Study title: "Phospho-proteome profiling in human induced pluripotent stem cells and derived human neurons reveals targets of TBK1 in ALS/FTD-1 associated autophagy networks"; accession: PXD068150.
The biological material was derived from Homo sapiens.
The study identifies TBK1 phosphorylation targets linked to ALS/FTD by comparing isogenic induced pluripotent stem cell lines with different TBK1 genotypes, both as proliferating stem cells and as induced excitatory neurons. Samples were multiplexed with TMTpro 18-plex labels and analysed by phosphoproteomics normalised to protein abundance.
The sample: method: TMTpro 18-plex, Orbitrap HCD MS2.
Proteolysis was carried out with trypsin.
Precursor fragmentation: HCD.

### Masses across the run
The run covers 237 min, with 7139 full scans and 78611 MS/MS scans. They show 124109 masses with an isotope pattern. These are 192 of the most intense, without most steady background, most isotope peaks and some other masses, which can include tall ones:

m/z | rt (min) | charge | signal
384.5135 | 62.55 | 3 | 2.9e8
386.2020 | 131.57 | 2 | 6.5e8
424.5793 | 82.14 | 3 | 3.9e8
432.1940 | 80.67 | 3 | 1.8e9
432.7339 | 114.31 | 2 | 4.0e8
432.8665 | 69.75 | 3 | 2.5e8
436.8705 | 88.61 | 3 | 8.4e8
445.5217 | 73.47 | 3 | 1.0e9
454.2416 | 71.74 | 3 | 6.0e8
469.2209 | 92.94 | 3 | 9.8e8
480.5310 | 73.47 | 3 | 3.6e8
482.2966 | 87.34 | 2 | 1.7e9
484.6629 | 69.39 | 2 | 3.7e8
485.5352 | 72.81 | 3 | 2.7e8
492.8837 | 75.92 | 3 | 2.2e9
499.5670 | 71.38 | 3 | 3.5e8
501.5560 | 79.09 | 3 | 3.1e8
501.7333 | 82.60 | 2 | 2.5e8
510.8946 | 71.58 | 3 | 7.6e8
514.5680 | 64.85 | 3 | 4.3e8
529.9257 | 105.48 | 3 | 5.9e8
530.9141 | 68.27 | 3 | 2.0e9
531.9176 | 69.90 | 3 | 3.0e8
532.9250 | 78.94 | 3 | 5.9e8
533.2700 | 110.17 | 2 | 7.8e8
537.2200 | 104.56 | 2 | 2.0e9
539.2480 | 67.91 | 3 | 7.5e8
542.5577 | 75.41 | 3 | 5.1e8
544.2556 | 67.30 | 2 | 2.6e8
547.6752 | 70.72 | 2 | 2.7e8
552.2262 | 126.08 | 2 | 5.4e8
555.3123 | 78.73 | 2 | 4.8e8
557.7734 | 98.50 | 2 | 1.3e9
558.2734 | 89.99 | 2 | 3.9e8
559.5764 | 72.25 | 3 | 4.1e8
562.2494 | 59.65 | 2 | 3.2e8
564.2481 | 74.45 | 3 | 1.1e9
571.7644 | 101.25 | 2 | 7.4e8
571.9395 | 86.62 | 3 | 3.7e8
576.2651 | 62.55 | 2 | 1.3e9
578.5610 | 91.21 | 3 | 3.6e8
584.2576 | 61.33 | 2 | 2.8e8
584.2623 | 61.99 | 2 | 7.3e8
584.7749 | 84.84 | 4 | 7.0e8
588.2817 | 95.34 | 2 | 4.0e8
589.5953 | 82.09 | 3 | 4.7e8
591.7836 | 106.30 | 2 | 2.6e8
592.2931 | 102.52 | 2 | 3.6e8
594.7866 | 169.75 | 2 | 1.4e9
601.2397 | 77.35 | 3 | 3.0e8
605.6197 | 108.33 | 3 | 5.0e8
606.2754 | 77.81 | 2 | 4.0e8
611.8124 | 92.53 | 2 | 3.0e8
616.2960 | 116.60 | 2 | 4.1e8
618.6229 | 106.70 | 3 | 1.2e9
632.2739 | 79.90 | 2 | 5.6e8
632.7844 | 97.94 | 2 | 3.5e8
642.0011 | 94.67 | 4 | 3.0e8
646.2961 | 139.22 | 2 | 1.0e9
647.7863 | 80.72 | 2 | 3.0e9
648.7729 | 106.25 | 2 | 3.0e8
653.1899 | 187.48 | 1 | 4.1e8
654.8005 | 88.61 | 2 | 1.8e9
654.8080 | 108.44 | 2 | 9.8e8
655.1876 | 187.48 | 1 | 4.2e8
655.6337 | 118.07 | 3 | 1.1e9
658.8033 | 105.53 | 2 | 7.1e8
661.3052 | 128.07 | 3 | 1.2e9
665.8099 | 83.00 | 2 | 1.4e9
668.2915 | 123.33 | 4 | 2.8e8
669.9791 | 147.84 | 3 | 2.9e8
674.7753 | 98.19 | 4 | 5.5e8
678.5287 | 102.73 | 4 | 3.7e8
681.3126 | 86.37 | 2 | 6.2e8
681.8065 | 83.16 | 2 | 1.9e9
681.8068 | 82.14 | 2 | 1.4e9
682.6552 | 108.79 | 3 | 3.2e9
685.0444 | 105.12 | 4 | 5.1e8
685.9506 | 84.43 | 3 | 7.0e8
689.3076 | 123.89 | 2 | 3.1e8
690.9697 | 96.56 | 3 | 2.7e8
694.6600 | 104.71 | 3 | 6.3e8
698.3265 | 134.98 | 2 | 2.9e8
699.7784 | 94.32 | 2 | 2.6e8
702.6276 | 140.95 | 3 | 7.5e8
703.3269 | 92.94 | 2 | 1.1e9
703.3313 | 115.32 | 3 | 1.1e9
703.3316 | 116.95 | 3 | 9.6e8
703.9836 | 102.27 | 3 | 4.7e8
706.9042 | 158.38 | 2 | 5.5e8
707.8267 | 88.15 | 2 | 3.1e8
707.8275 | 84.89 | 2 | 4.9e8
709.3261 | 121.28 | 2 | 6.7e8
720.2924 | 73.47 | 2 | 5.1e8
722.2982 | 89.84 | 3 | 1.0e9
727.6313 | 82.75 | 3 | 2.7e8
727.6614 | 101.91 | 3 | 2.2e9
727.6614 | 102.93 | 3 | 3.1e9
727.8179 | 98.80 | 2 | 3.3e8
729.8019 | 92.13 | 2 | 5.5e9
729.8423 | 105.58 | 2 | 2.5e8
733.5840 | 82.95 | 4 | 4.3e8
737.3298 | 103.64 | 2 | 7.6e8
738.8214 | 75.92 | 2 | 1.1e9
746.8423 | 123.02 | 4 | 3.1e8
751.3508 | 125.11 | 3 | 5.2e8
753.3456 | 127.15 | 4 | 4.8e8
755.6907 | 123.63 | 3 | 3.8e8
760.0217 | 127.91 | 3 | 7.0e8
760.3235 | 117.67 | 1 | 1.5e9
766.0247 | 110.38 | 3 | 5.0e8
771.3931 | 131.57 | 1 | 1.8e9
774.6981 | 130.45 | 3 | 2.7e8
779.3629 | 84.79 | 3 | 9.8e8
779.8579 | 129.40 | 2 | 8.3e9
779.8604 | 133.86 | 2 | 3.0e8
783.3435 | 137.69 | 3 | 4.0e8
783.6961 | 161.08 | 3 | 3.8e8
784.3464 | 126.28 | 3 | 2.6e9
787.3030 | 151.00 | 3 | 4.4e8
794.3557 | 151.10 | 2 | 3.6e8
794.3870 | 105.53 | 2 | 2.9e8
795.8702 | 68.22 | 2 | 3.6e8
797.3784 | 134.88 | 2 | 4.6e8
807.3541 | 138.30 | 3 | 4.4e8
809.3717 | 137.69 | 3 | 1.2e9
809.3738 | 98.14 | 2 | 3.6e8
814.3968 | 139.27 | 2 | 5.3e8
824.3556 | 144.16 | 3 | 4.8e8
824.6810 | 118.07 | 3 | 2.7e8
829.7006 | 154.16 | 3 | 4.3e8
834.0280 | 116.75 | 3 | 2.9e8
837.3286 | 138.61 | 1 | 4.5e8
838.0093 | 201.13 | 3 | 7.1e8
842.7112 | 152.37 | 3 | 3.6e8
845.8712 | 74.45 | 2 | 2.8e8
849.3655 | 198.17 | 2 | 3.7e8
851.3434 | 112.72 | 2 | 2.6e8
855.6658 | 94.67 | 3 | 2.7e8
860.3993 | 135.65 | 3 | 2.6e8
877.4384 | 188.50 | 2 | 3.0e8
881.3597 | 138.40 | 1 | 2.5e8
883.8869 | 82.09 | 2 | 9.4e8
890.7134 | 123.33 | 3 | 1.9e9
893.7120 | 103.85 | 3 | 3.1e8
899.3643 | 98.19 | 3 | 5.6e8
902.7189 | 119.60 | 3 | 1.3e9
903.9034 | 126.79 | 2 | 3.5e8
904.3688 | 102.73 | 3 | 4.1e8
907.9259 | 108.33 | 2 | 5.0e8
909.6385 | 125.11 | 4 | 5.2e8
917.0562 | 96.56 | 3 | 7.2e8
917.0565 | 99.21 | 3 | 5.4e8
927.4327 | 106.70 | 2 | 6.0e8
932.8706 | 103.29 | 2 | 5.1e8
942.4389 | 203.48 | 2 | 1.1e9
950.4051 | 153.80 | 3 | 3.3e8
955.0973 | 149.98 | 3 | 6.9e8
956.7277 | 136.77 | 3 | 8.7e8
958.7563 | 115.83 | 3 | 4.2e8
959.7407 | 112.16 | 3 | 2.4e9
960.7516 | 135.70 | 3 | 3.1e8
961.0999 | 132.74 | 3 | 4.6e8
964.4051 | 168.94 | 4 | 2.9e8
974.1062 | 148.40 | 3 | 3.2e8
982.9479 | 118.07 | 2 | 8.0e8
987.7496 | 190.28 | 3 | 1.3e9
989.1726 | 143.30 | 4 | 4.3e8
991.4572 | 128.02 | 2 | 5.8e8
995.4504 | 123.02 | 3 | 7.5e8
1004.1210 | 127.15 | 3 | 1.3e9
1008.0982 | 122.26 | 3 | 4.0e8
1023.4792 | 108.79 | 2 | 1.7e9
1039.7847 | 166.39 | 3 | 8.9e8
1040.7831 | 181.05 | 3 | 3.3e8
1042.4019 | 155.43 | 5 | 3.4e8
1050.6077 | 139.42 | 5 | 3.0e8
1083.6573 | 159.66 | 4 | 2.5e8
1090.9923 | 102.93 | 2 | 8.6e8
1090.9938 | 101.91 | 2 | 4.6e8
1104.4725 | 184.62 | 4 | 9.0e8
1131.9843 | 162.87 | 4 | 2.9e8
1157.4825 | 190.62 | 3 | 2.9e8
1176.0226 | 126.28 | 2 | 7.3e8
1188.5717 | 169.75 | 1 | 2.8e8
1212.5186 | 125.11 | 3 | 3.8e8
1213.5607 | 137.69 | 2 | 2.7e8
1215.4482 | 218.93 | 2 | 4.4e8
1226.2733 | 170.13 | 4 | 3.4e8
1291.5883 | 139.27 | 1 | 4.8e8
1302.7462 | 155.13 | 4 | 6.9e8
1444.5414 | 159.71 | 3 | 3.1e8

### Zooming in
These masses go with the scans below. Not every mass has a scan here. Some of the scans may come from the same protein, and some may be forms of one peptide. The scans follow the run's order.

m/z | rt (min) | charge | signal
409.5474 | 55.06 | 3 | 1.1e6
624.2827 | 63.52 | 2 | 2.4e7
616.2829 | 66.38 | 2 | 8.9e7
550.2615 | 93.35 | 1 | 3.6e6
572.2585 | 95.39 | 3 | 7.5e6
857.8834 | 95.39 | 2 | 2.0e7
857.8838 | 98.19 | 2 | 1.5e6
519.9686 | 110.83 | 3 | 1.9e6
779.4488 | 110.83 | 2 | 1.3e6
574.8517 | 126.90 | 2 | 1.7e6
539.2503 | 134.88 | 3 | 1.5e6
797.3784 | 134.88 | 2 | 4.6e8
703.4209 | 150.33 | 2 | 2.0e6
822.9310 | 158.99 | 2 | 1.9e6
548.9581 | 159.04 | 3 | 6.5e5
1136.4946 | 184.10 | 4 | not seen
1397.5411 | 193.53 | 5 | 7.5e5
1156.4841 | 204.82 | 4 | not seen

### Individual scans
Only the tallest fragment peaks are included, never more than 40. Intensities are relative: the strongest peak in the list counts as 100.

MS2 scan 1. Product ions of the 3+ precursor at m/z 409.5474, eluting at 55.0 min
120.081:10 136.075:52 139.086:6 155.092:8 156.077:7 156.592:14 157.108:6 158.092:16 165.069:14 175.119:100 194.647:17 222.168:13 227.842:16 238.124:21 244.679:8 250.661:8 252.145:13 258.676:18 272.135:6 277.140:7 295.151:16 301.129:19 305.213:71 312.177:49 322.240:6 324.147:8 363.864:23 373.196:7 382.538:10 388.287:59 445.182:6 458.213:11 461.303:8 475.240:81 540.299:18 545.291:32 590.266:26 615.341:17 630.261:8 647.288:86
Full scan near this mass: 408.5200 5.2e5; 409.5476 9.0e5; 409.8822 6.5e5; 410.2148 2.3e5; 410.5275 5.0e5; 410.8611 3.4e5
Plausible peptides:
- M[Oxidation]K[TMTpro]GDYHR [confident]
Fragment ions: 175.119 y1+ +R | 312.177 y2+ +H | 156.592 y2++ | 475.240 y3+ +Y | 238.124 y3++ | 590.266 y4+ +D | 647.288 y5+ +G | 324.147 y5++ | 540.299 y6++ +K[TMTpro] | 157.108 y1-H2O+ | 158.092 y1-NH3+ | 295.151 y2-NH3+ | 458.213 y3-NH3+ | 630.261 y5-NH3+ | 301.129 internal-YH | 136.075 immonium Y | 305.213 intact tag

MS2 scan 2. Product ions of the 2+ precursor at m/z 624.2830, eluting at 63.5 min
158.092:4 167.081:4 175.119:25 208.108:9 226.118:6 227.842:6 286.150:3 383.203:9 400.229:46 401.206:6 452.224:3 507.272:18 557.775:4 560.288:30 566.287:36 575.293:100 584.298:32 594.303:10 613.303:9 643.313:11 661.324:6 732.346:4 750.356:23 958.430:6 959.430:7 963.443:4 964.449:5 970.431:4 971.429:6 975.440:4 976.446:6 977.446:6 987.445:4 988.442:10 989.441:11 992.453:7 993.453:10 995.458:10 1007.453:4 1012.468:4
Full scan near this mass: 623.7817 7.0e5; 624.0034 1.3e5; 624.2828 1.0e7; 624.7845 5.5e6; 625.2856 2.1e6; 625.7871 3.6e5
Plausible peptides:
- [TMTpro]-SDSSS[Phospho]PQR [probable]
- [TMTpro]-SDSS[Phospho]SPQR [unlikely]
The fragments leave the site open.
Fragment ions (top candidate): 175.119 y1+ +R | 400.229 y3+ +PQ | 507.272 b2+ +[TMTpro]-SD | 594.303 b3+ +S | 158.092 y1-NH3+ | 286.150 y2-NH3+ | 383.203 y3-NH3+ | 643.313 y6-H3PO4+ | 750.356 b5-H3PO4+ | 575.293 parent-H3PO4++ | 226.118 internal-PQ

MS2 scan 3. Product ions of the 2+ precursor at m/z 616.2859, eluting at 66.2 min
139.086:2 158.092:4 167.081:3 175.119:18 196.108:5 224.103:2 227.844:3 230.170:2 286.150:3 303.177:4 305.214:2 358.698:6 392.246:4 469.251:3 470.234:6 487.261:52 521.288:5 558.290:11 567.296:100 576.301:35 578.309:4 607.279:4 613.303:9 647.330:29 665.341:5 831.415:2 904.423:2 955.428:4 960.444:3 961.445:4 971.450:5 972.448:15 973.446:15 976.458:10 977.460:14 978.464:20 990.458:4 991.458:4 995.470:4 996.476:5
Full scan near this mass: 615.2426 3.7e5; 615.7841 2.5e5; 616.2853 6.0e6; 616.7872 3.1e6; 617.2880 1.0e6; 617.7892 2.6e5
Plausible peptides:
- [TMTpro]-SEGS[Phospho]PSQR [confident]
Fragment ions: 175.119 y1+ +R | 303.177 y2+ +Q | 487.261 y4+ +PS | 392.246 b1+ +[TMTpro]-S | 521.288 b2+ +E | 578.309 b3+ +G | 158.092 y1-NH3+ | 286.150 y2-NH3+ | 469.251 y4-H2O+ | 470.234 y4-NH3+ | 613.303 y6-H3PO4+ | 647.330 b4-H3PO4+ | 831.415 b6-H3PO4+ | 567.296 parent-H3PO4++ | 607.279 parent-H2O++ | 305.214 intact tag

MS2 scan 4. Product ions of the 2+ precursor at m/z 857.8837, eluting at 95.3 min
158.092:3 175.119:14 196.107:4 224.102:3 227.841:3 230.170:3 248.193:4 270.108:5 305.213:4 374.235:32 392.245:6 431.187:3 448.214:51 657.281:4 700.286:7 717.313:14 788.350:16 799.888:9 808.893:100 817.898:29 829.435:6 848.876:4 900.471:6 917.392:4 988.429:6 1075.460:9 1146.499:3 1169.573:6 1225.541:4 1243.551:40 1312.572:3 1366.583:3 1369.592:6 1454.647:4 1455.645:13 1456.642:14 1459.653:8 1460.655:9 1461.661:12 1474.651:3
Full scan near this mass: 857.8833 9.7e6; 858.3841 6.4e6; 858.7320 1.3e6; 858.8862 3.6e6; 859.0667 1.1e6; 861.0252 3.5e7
Plausible peptides:
- [TMTpro]-S[Phospho]PASAEAPGDSGER [confident]
Fragment ions: 175.119 y1+ +R | 448.214 y4+ +SGE | 717.313 y7+ +PGD | 788.350 y8+ +A | 917.392 y9+ +E | 988.429 y10+ +A | 1075.460 y11+ +S | 1146.499 y12+ +A | 1243.551 y13+ +P | 158.092 y1-NH3+ | 431.187 y4-NH3+ | 700.286 y7-NH3+ | 1225.541 y13-H2O+ | 829.435 b6-H3PO4+ | 900.471 b7-H3PO4+ | 1169.573 b10-H3PO4+ | 808.893 parent-H3PO4++ | 848.876 parent-H2O++ | 270.108 internal-PGD | 305.213 intact tag

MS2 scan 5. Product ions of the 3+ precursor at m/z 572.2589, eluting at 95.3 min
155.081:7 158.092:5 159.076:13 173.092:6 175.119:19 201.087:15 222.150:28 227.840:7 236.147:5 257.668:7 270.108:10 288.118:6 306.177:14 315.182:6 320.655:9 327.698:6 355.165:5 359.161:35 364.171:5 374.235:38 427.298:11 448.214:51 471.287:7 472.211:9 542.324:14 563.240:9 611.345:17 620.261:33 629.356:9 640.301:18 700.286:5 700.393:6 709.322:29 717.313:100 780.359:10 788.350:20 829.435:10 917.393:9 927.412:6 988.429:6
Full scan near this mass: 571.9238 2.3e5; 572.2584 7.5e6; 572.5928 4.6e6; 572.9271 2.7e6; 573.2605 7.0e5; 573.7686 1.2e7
The same neutral mass as scan 4, in a different charge state and at about the same time. Recurring here: that scan's y1+, y4+, y7+, y8+, y9+ and y10+.
Plausible peptides:
- [TMTpro]-S[Phospho]PASAEAPGDSGER [confident]
Fragment ions: 175.119 y1+ +R | 448.214 y4+ +SGE | 563.240 y5+ +D | 620.261 y6+ +G | 717.313 y7+ +P | 359.161 y7++ | 788.350 y8+ +A | 917.393 y9+ +E | 988.429 y10+ +A | 472.211 b1+ +[TMTpro]-S[Phospho] | 640.301 b3+ +PA | 927.412 b6+ +SAE | 158.092 y1-NH3+ | 700.286 y7-NH3+ | 471.287 b2-H3PO4+ | 542.324 b3-H3PO4+ | 629.356 b4-H3PO4+ | 709.322 b4-H2O+ | 700.393 b5-H3PO4+ | 780.359 b5-H2O+ | 829.435 b6-H3PO4+ | 155.081 internal-PG | 159.076 internal-AS | 173.092 internal-AE-CO | 201.087 internal-AE | 270.108 internal-PGD | 288.118 internal-SAE

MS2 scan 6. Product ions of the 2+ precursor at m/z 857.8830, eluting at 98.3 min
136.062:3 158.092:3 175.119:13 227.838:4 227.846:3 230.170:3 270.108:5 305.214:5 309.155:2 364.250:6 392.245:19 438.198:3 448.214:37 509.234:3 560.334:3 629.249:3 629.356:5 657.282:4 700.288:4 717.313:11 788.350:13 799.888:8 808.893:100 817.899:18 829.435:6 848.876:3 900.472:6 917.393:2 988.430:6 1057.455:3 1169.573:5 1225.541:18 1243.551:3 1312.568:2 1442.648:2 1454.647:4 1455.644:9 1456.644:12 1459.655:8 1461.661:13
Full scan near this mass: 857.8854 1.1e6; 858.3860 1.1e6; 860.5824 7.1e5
The same precursor as scan 4, but 3 min later. A modification may sit on another residue here, which would move the fragments between the two sites. Recurring here: scan 4's y1+, y4+, y7+, y8+, y9+ and y10+.
Plausible peptides:
- [TMTpro]-SPAS[Phospho]AEAPGDSGER [confident]
Fragment ions: 175.119 y1+ +R | 448.214 y4+ +SGE | 717.313 y7+ +PGD | 788.350 y8+ +A | 917.393 y9+ +E | 988.430 y10+ +A | 392.245 b1+ +[TMTpro]-S | 560.334 b3+ +PA | 158.092 y1-NH3+ | 700.288 y7-NH3+ | 1057.455 y11-H3PO4+ | 1225.541 y13-H3PO4+ | 629.356 b4-H3PO4+ | 829.435 b6-H3PO4+ | 900.472 b7-H3PO4+ | 1169.573 b10-H3PO4+ | 364.250 a1+ | 808.893 parent-H3PO4++ | 848.876 parent-H2O++ | 270.108 internal-PGD | 305.214 intact tag

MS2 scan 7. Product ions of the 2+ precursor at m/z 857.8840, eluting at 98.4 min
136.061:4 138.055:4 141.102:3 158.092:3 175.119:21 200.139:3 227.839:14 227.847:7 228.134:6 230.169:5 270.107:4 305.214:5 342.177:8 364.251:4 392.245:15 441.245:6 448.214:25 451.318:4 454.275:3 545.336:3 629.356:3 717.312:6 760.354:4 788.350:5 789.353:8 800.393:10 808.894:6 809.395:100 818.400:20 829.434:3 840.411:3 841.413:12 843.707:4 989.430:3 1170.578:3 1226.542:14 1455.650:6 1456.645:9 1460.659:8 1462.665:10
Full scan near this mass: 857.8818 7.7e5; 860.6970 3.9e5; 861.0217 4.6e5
Same precursor as scan 4, but 3 min later. A modification may sit on another residue here, which would move the fragments between the two sites. Recurring here: scan 4's y1+, y4+, y7+ and y8+.
Plausible peptides:
- [TMTpro]-SPAS[Phospho]AEAPGDSGER [probable]
Fragment ions: 175.119 y1+ +R | 448.214 y4+ +SGE | 717.312 y7+ +PGD | 788.350 y8+ +A | 392.245 b1+ +[TMTpro]-S | 158.092 y1-NH3+ | 629.356 b4-H3PO4+ | 829.434 b6-H3PO4+ | 364.251 a1+ | 808.894 parent-H3PO4++ | 270.107 internal-PGD | 305.214 intact tag

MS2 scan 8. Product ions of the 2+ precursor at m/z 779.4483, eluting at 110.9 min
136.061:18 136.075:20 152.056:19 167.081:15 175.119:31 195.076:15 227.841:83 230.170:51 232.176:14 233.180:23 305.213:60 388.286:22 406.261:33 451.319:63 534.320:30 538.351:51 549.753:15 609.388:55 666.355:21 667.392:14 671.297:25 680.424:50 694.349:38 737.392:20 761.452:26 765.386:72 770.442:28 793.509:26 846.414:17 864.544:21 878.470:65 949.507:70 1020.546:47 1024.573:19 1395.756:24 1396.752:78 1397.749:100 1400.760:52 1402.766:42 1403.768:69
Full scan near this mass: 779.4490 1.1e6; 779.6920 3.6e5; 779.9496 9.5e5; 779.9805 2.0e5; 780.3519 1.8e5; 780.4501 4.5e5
Plausible peptides:
- [TMTpro]-TQC[Carbamidomethyl]ALAASK[TMTpro] [confident]
Fragment ions: 451.319 y1+ +K[TMTpro] | 538.351 y2+ +S | 609.388 y3+ +A | 680.424 y4+ +A | 793.509 y5+ +L | 864.544 y6+ +A | 1024.573 y7+ +C[Carbamidomethyl] | 406.261 b1+ +[TMTpro]-T | 534.320 b2+ +Q | 694.349 b3+ +C[Carbamidomethyl] | 765.386 b4+ +A | 878.470 b5+ +L | 949.507 b6+ +A | 1020.546 b7+ +A | 666.355 a3+ | 737.392 a4+ | 770.442 parent-H2O++ | 305.213 intact tag

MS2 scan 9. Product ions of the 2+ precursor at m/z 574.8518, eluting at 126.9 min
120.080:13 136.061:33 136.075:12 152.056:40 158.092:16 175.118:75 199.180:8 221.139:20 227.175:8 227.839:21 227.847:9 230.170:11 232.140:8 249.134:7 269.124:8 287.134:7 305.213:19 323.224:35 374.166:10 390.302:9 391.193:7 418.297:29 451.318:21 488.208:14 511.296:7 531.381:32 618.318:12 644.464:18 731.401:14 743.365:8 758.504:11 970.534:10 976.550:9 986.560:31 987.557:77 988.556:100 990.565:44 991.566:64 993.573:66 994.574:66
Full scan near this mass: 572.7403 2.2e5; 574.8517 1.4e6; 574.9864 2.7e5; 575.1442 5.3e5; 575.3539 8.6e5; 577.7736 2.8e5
Plausible peptides:
- [TMTpro]-LILNSER [likely]
- [TMTpro]-ILLNSER [unlikely]
- [TMTpro]-LLLNSER [unlikely]
The I/L forms fit the peaks equally well.
Fragment ions (top candidate): 175.118 y1+ +R | 391.193 y3+ +SE | 618.318 y5+ +LN | 731.401 y6+ +I | 418.297 b1+ +[TMTpro]-L | 531.381 b2+ +I | 644.464 b3+ +L | 758.504 b4+ +N | 158.092 y1-NH3+ | 287.134 y2-NH3+ | 374.166 y3-NH3+ | 488.208 y4-NH3+ | 390.302 a1+ | 305.213 intact tag

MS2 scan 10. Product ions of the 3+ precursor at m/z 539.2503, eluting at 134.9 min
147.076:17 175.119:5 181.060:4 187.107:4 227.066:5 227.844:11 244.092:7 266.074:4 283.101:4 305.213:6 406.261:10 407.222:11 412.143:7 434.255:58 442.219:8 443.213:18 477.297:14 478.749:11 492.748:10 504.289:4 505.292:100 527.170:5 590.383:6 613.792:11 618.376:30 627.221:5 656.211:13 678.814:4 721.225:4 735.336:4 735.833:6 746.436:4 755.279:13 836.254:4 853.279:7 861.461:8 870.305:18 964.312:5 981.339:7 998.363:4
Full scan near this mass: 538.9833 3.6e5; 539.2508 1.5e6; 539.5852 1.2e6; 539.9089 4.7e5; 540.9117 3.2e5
Plausible peptides: not identified

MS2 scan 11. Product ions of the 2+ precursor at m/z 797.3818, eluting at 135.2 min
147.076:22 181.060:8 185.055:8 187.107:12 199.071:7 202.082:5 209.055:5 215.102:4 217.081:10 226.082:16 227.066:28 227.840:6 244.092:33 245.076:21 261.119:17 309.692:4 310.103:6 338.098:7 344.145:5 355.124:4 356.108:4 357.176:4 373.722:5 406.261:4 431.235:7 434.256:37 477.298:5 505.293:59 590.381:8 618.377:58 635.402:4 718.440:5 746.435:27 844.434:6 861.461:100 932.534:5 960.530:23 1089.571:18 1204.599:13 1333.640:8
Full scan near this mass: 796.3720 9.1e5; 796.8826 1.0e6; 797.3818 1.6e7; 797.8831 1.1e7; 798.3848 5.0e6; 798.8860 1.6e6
Plausible peptides:
- [TMTpro]-EALQDVEDENQ [confident]
Fragment ions: 147.076 y1+ +Q | 261.119 y2+ +N | 434.256 b1+ +[TMTpro]-E | 505.293 b2+ +A | 618.377 b3+ +L | 746.435 b4+ +Q | 861.461 b5+ +D | 960.530 b6+ +V | 1089.571 b7+ +E | 1204.599 b8+ +D | 1333.640 b9+ +E | 244.092 y2-NH3+ | 844.434 b5-NH3+ | 406.261 a1+ | 477.298 a2+ | 590.381 a3+ | 718.440 a4+ | 932.534 a6+ | 187.107 internal-DV-CO | 215.102 internal-DV | 217.081 internal-ED-CO | 227.066 internal-ED-H2O | 245.076 internal-ED | 344.145 internal-DVE | 357.176 internal-LQD

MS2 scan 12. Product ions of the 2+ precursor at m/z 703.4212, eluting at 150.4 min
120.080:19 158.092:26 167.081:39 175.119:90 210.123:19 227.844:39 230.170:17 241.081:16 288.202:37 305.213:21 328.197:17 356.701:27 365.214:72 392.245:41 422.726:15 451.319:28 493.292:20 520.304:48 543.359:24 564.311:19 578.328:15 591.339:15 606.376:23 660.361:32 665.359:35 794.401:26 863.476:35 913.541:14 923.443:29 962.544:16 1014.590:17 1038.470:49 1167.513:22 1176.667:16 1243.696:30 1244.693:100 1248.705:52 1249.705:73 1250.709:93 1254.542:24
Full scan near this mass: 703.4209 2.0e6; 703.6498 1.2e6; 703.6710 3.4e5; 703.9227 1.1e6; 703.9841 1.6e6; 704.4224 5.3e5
Plausible peptides:
- [TMTpro]-STLQEVVGIR [confident]
Fragment ions: 175.119 y1+ +R | 288.202 y2+ +I | 543.359 y5+ +VVG | 913.541 y8+ +LQE | 1014.590 y9+ +T | 392.245 b1+ +[TMTpro]-S | 493.292 b2+ +T | 606.376 b3+ +L | 863.476 b5+ +QE | 962.544 b6+ +V | 158.092 y1-NH3+ | 328.197 y3-NH3+ | 305.213 intact tag

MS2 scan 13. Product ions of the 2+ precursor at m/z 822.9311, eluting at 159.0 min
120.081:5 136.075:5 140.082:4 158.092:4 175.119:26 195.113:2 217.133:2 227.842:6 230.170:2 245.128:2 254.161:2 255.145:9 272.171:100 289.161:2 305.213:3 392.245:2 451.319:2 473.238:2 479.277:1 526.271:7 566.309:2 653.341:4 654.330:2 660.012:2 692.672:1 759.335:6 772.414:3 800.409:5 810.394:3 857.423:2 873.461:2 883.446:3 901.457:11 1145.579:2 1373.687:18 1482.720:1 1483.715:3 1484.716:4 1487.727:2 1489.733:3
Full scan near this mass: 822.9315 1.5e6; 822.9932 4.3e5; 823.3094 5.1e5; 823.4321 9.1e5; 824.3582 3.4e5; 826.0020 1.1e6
Plausible peptides:
- [TMTpro]-SSSSFTPFIDPR [confident]
Fragment ions: 175.119 y1+ +R | 272.171 y2+ +P | 392.245 b1+ +[TMTpro]-S | 479.277 b2+ +S | 566.309 b3+ +S | 653.341 b4+ +S | 800.409 b5+ +F | 901.457 b6+ +T | 1145.579 b8+ +PF | 1373.687 b10+ +ID | 158.092 y1-NH3+ | 254.161 y2-H2O+ | 255.145 y2-NH3+ | 883.446 b6-H2O+ | 772.414 a5+ | 873.461 a6+ | 217.133 internal-PF-CO | 245.128 internal-PF | 473.238 internal-PFID | 120.081 immonium F | 305.213 intact tag

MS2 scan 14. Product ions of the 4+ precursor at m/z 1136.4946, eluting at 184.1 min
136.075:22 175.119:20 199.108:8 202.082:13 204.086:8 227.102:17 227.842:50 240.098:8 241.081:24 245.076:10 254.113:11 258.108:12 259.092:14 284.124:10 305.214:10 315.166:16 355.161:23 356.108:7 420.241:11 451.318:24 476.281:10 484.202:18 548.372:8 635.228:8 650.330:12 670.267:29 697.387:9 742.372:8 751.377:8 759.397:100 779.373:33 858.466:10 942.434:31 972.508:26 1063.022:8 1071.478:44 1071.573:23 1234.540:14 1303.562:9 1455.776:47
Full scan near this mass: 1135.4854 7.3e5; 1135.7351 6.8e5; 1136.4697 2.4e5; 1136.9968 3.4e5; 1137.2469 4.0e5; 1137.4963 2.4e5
Plausible peptides:
- [TMTpro]-DETEYEYSGS[Phospho]EEEEEEVPEQEGEPSSIVNVPGESTLR [possible]
- [TMTpro]-DETEYEYS[Phospho]GSEEEEEEVPEQEGEPSSIVNVPGESTLR [unlikely]
The fragments leave the site open.
Fragment ions (top candidate): 175.119 y1+ +R | 476.281 y4+ +STL | 759.397 y7+ +PGE | 858.466 y8+ +V | 972.508 y9+ +N | 1071.573 y10+ +V | 1455.776 y14+ | 1063.022 y20++ | 420.241 b1+ +[TMTpro]-D | 650.330 b3+ +ET | 779.373 b4+ +E | 942.434 b5+ +Y | 1071.478 b6+ +E | 1234.540 b7+ +Y | 742.372 y7-NH3+ | 1303.562 b8-H2O+ | 751.377 a4+ | 199.108 internal-PE-CO | 227.102 internal-PE | 240.098 internal-EQ-H2O | 241.081 internal-EE-H2O | 258.108 internal-EQ | 259.092 internal-EE | 284.124 internal-GEP | 355.161 internal-PEQ | 484.202 internal-PEQE | 670.267 internal-PEQEGE | 136.075 immonium Y | 305.214 intact tag

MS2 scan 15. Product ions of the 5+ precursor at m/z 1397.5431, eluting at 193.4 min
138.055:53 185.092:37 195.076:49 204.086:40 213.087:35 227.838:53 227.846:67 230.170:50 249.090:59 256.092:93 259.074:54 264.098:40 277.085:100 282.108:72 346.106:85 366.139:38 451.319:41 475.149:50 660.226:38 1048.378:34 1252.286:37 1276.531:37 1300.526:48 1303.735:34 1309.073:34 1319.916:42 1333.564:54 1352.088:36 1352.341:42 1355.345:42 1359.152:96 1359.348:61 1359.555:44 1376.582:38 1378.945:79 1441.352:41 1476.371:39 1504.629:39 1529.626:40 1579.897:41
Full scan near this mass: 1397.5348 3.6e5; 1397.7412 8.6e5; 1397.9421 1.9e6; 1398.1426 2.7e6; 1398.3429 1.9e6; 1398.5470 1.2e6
Plausible peptides: unassigned

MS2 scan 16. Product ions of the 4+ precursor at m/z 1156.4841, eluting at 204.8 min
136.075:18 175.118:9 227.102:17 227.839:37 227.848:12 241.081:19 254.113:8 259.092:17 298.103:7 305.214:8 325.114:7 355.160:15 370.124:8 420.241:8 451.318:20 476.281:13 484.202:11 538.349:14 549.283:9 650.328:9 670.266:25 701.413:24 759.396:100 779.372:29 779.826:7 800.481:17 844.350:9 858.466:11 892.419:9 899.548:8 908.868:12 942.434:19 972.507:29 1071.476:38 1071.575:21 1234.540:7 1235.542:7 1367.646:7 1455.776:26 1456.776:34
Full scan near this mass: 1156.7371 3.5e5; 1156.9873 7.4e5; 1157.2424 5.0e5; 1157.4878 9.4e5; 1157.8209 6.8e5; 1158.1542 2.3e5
Plausible peptides:
- [TMTpro]-DETEYEYS[Phospho]GS[Phospho]EEEEEEVPEQEGEPSSIVNVPGESTLR [likely]
Fragment ions: 175.118 y1+ +R | 476.281 y4+ +STL | 759.396 y7+ +PGE | 858.466 y8+ +V | 972.507 y9+ +N | 1071.575 y10+ +V | 1455.776 y14+ | 420.241 b1+ +[TMTpro]-D | 549.283 b2+ +E | 650.328 b3+ +T | 779.372 b4+ +E | 942.434 b5+ +Y | 1071.476 b6+ +E | 1234.540 b7+ +Y | 227.102 internal-PE | 241.081 internal-EE-H2O | 259.092 internal-EE | 355.160 internal-PEQ | 484.202 internal-PEQE | 670.266 internal-PEQEGE | 136.075 immonium Y | 305.214 intact tag | 1235.542 b7+ isotope | 1456.776 y14+ isotope

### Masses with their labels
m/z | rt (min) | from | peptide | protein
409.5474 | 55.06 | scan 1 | M[Oxidation]K[TMTpro]GDYHR | YWHAE
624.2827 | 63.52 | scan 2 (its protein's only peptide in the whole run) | [TMTpro]-SDSSS[Phospho]PQR (site uncertain) | TCP11L1 (rests on one peptide)
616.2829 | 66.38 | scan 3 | [TMTpro]-SEGS[Phospho]PSQR | MAP4K4
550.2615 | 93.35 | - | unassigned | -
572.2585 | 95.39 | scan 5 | [TMTpro]-S[Phospho]PASAEAPGDSGER | ZNF511 (or a close relative)
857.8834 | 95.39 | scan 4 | [TMTpro]-S[Phospho]PASAEAPGDSGER | ZNF511 (or a close relative)
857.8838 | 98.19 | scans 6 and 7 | [TMTpro]-SPAS[Phospho]AEAPGDSGER | ZNF511 (or a close relative)
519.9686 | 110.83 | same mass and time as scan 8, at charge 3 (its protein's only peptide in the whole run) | [TMTpro]-TQC[Carbamidomethyl]ALAASK[TMTpro] | VPS35 (rests on one peptide)
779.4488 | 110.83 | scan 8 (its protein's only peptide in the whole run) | [TMTpro]-TQC[Carbamidomethyl]ALAASK[TMTpro] | VPS35 (rests on one peptide)
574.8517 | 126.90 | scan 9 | [TMTpro]-LILNSER (I or L uncertain) | ZNF511 (or a close relative)
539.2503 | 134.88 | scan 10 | unassigned | -
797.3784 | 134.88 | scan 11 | [TMTpro]-EALQDVEDENQ | YWHAE
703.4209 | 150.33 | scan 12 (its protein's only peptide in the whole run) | [TMTpro]-STLQEVVGIR | IGSF8 (rests on one peptide)
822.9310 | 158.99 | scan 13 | [TMTpro]-SSSSFTPFIDPR | MAP4K4
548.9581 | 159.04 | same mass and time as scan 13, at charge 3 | [TMTpro]-SSSSFTPFIDPR | MAP4K4
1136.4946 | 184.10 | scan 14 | [TMTpro]-DETEYEYSGS[Phospho]EEEEEEVPEQEGEPSSIVNVPGESTLR (site uncertain) | MAP4K4
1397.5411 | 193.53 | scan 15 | unassigned | -
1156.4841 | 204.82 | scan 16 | [TMTpro]-DETEYEYS[Phospho]GS[Phospho]EEEEEEVPEQEGEPSSIVNVPGESTLR (uncertain) | MAP4K4, if the peptide is right

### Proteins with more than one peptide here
- Scans 1 and 11: 2 peptides of 14-3-3 protein epsilon (YWHAE, P62258). These scans cover residues 124-130 and 245-255 of its 255 residues.
- Scans 3, 13 and 14: 3 peptides of Mitogen-activated protein kinase kinase kinase kinase 4 (MAP4K4, O95819). These scans cover residues 317-353, 712-719 and 852-863 of its 1239 residues. Scan 16 may belong here too.
- Scans 4, 5, 6, 7 and 9: 2 peptides of Isoform 1 of Zinc finger protein 511 (ZNF511, Q8NB15-1). These scans cover residues 185-198 and 256-262 of its 262 residues. Each could also come from a close relative.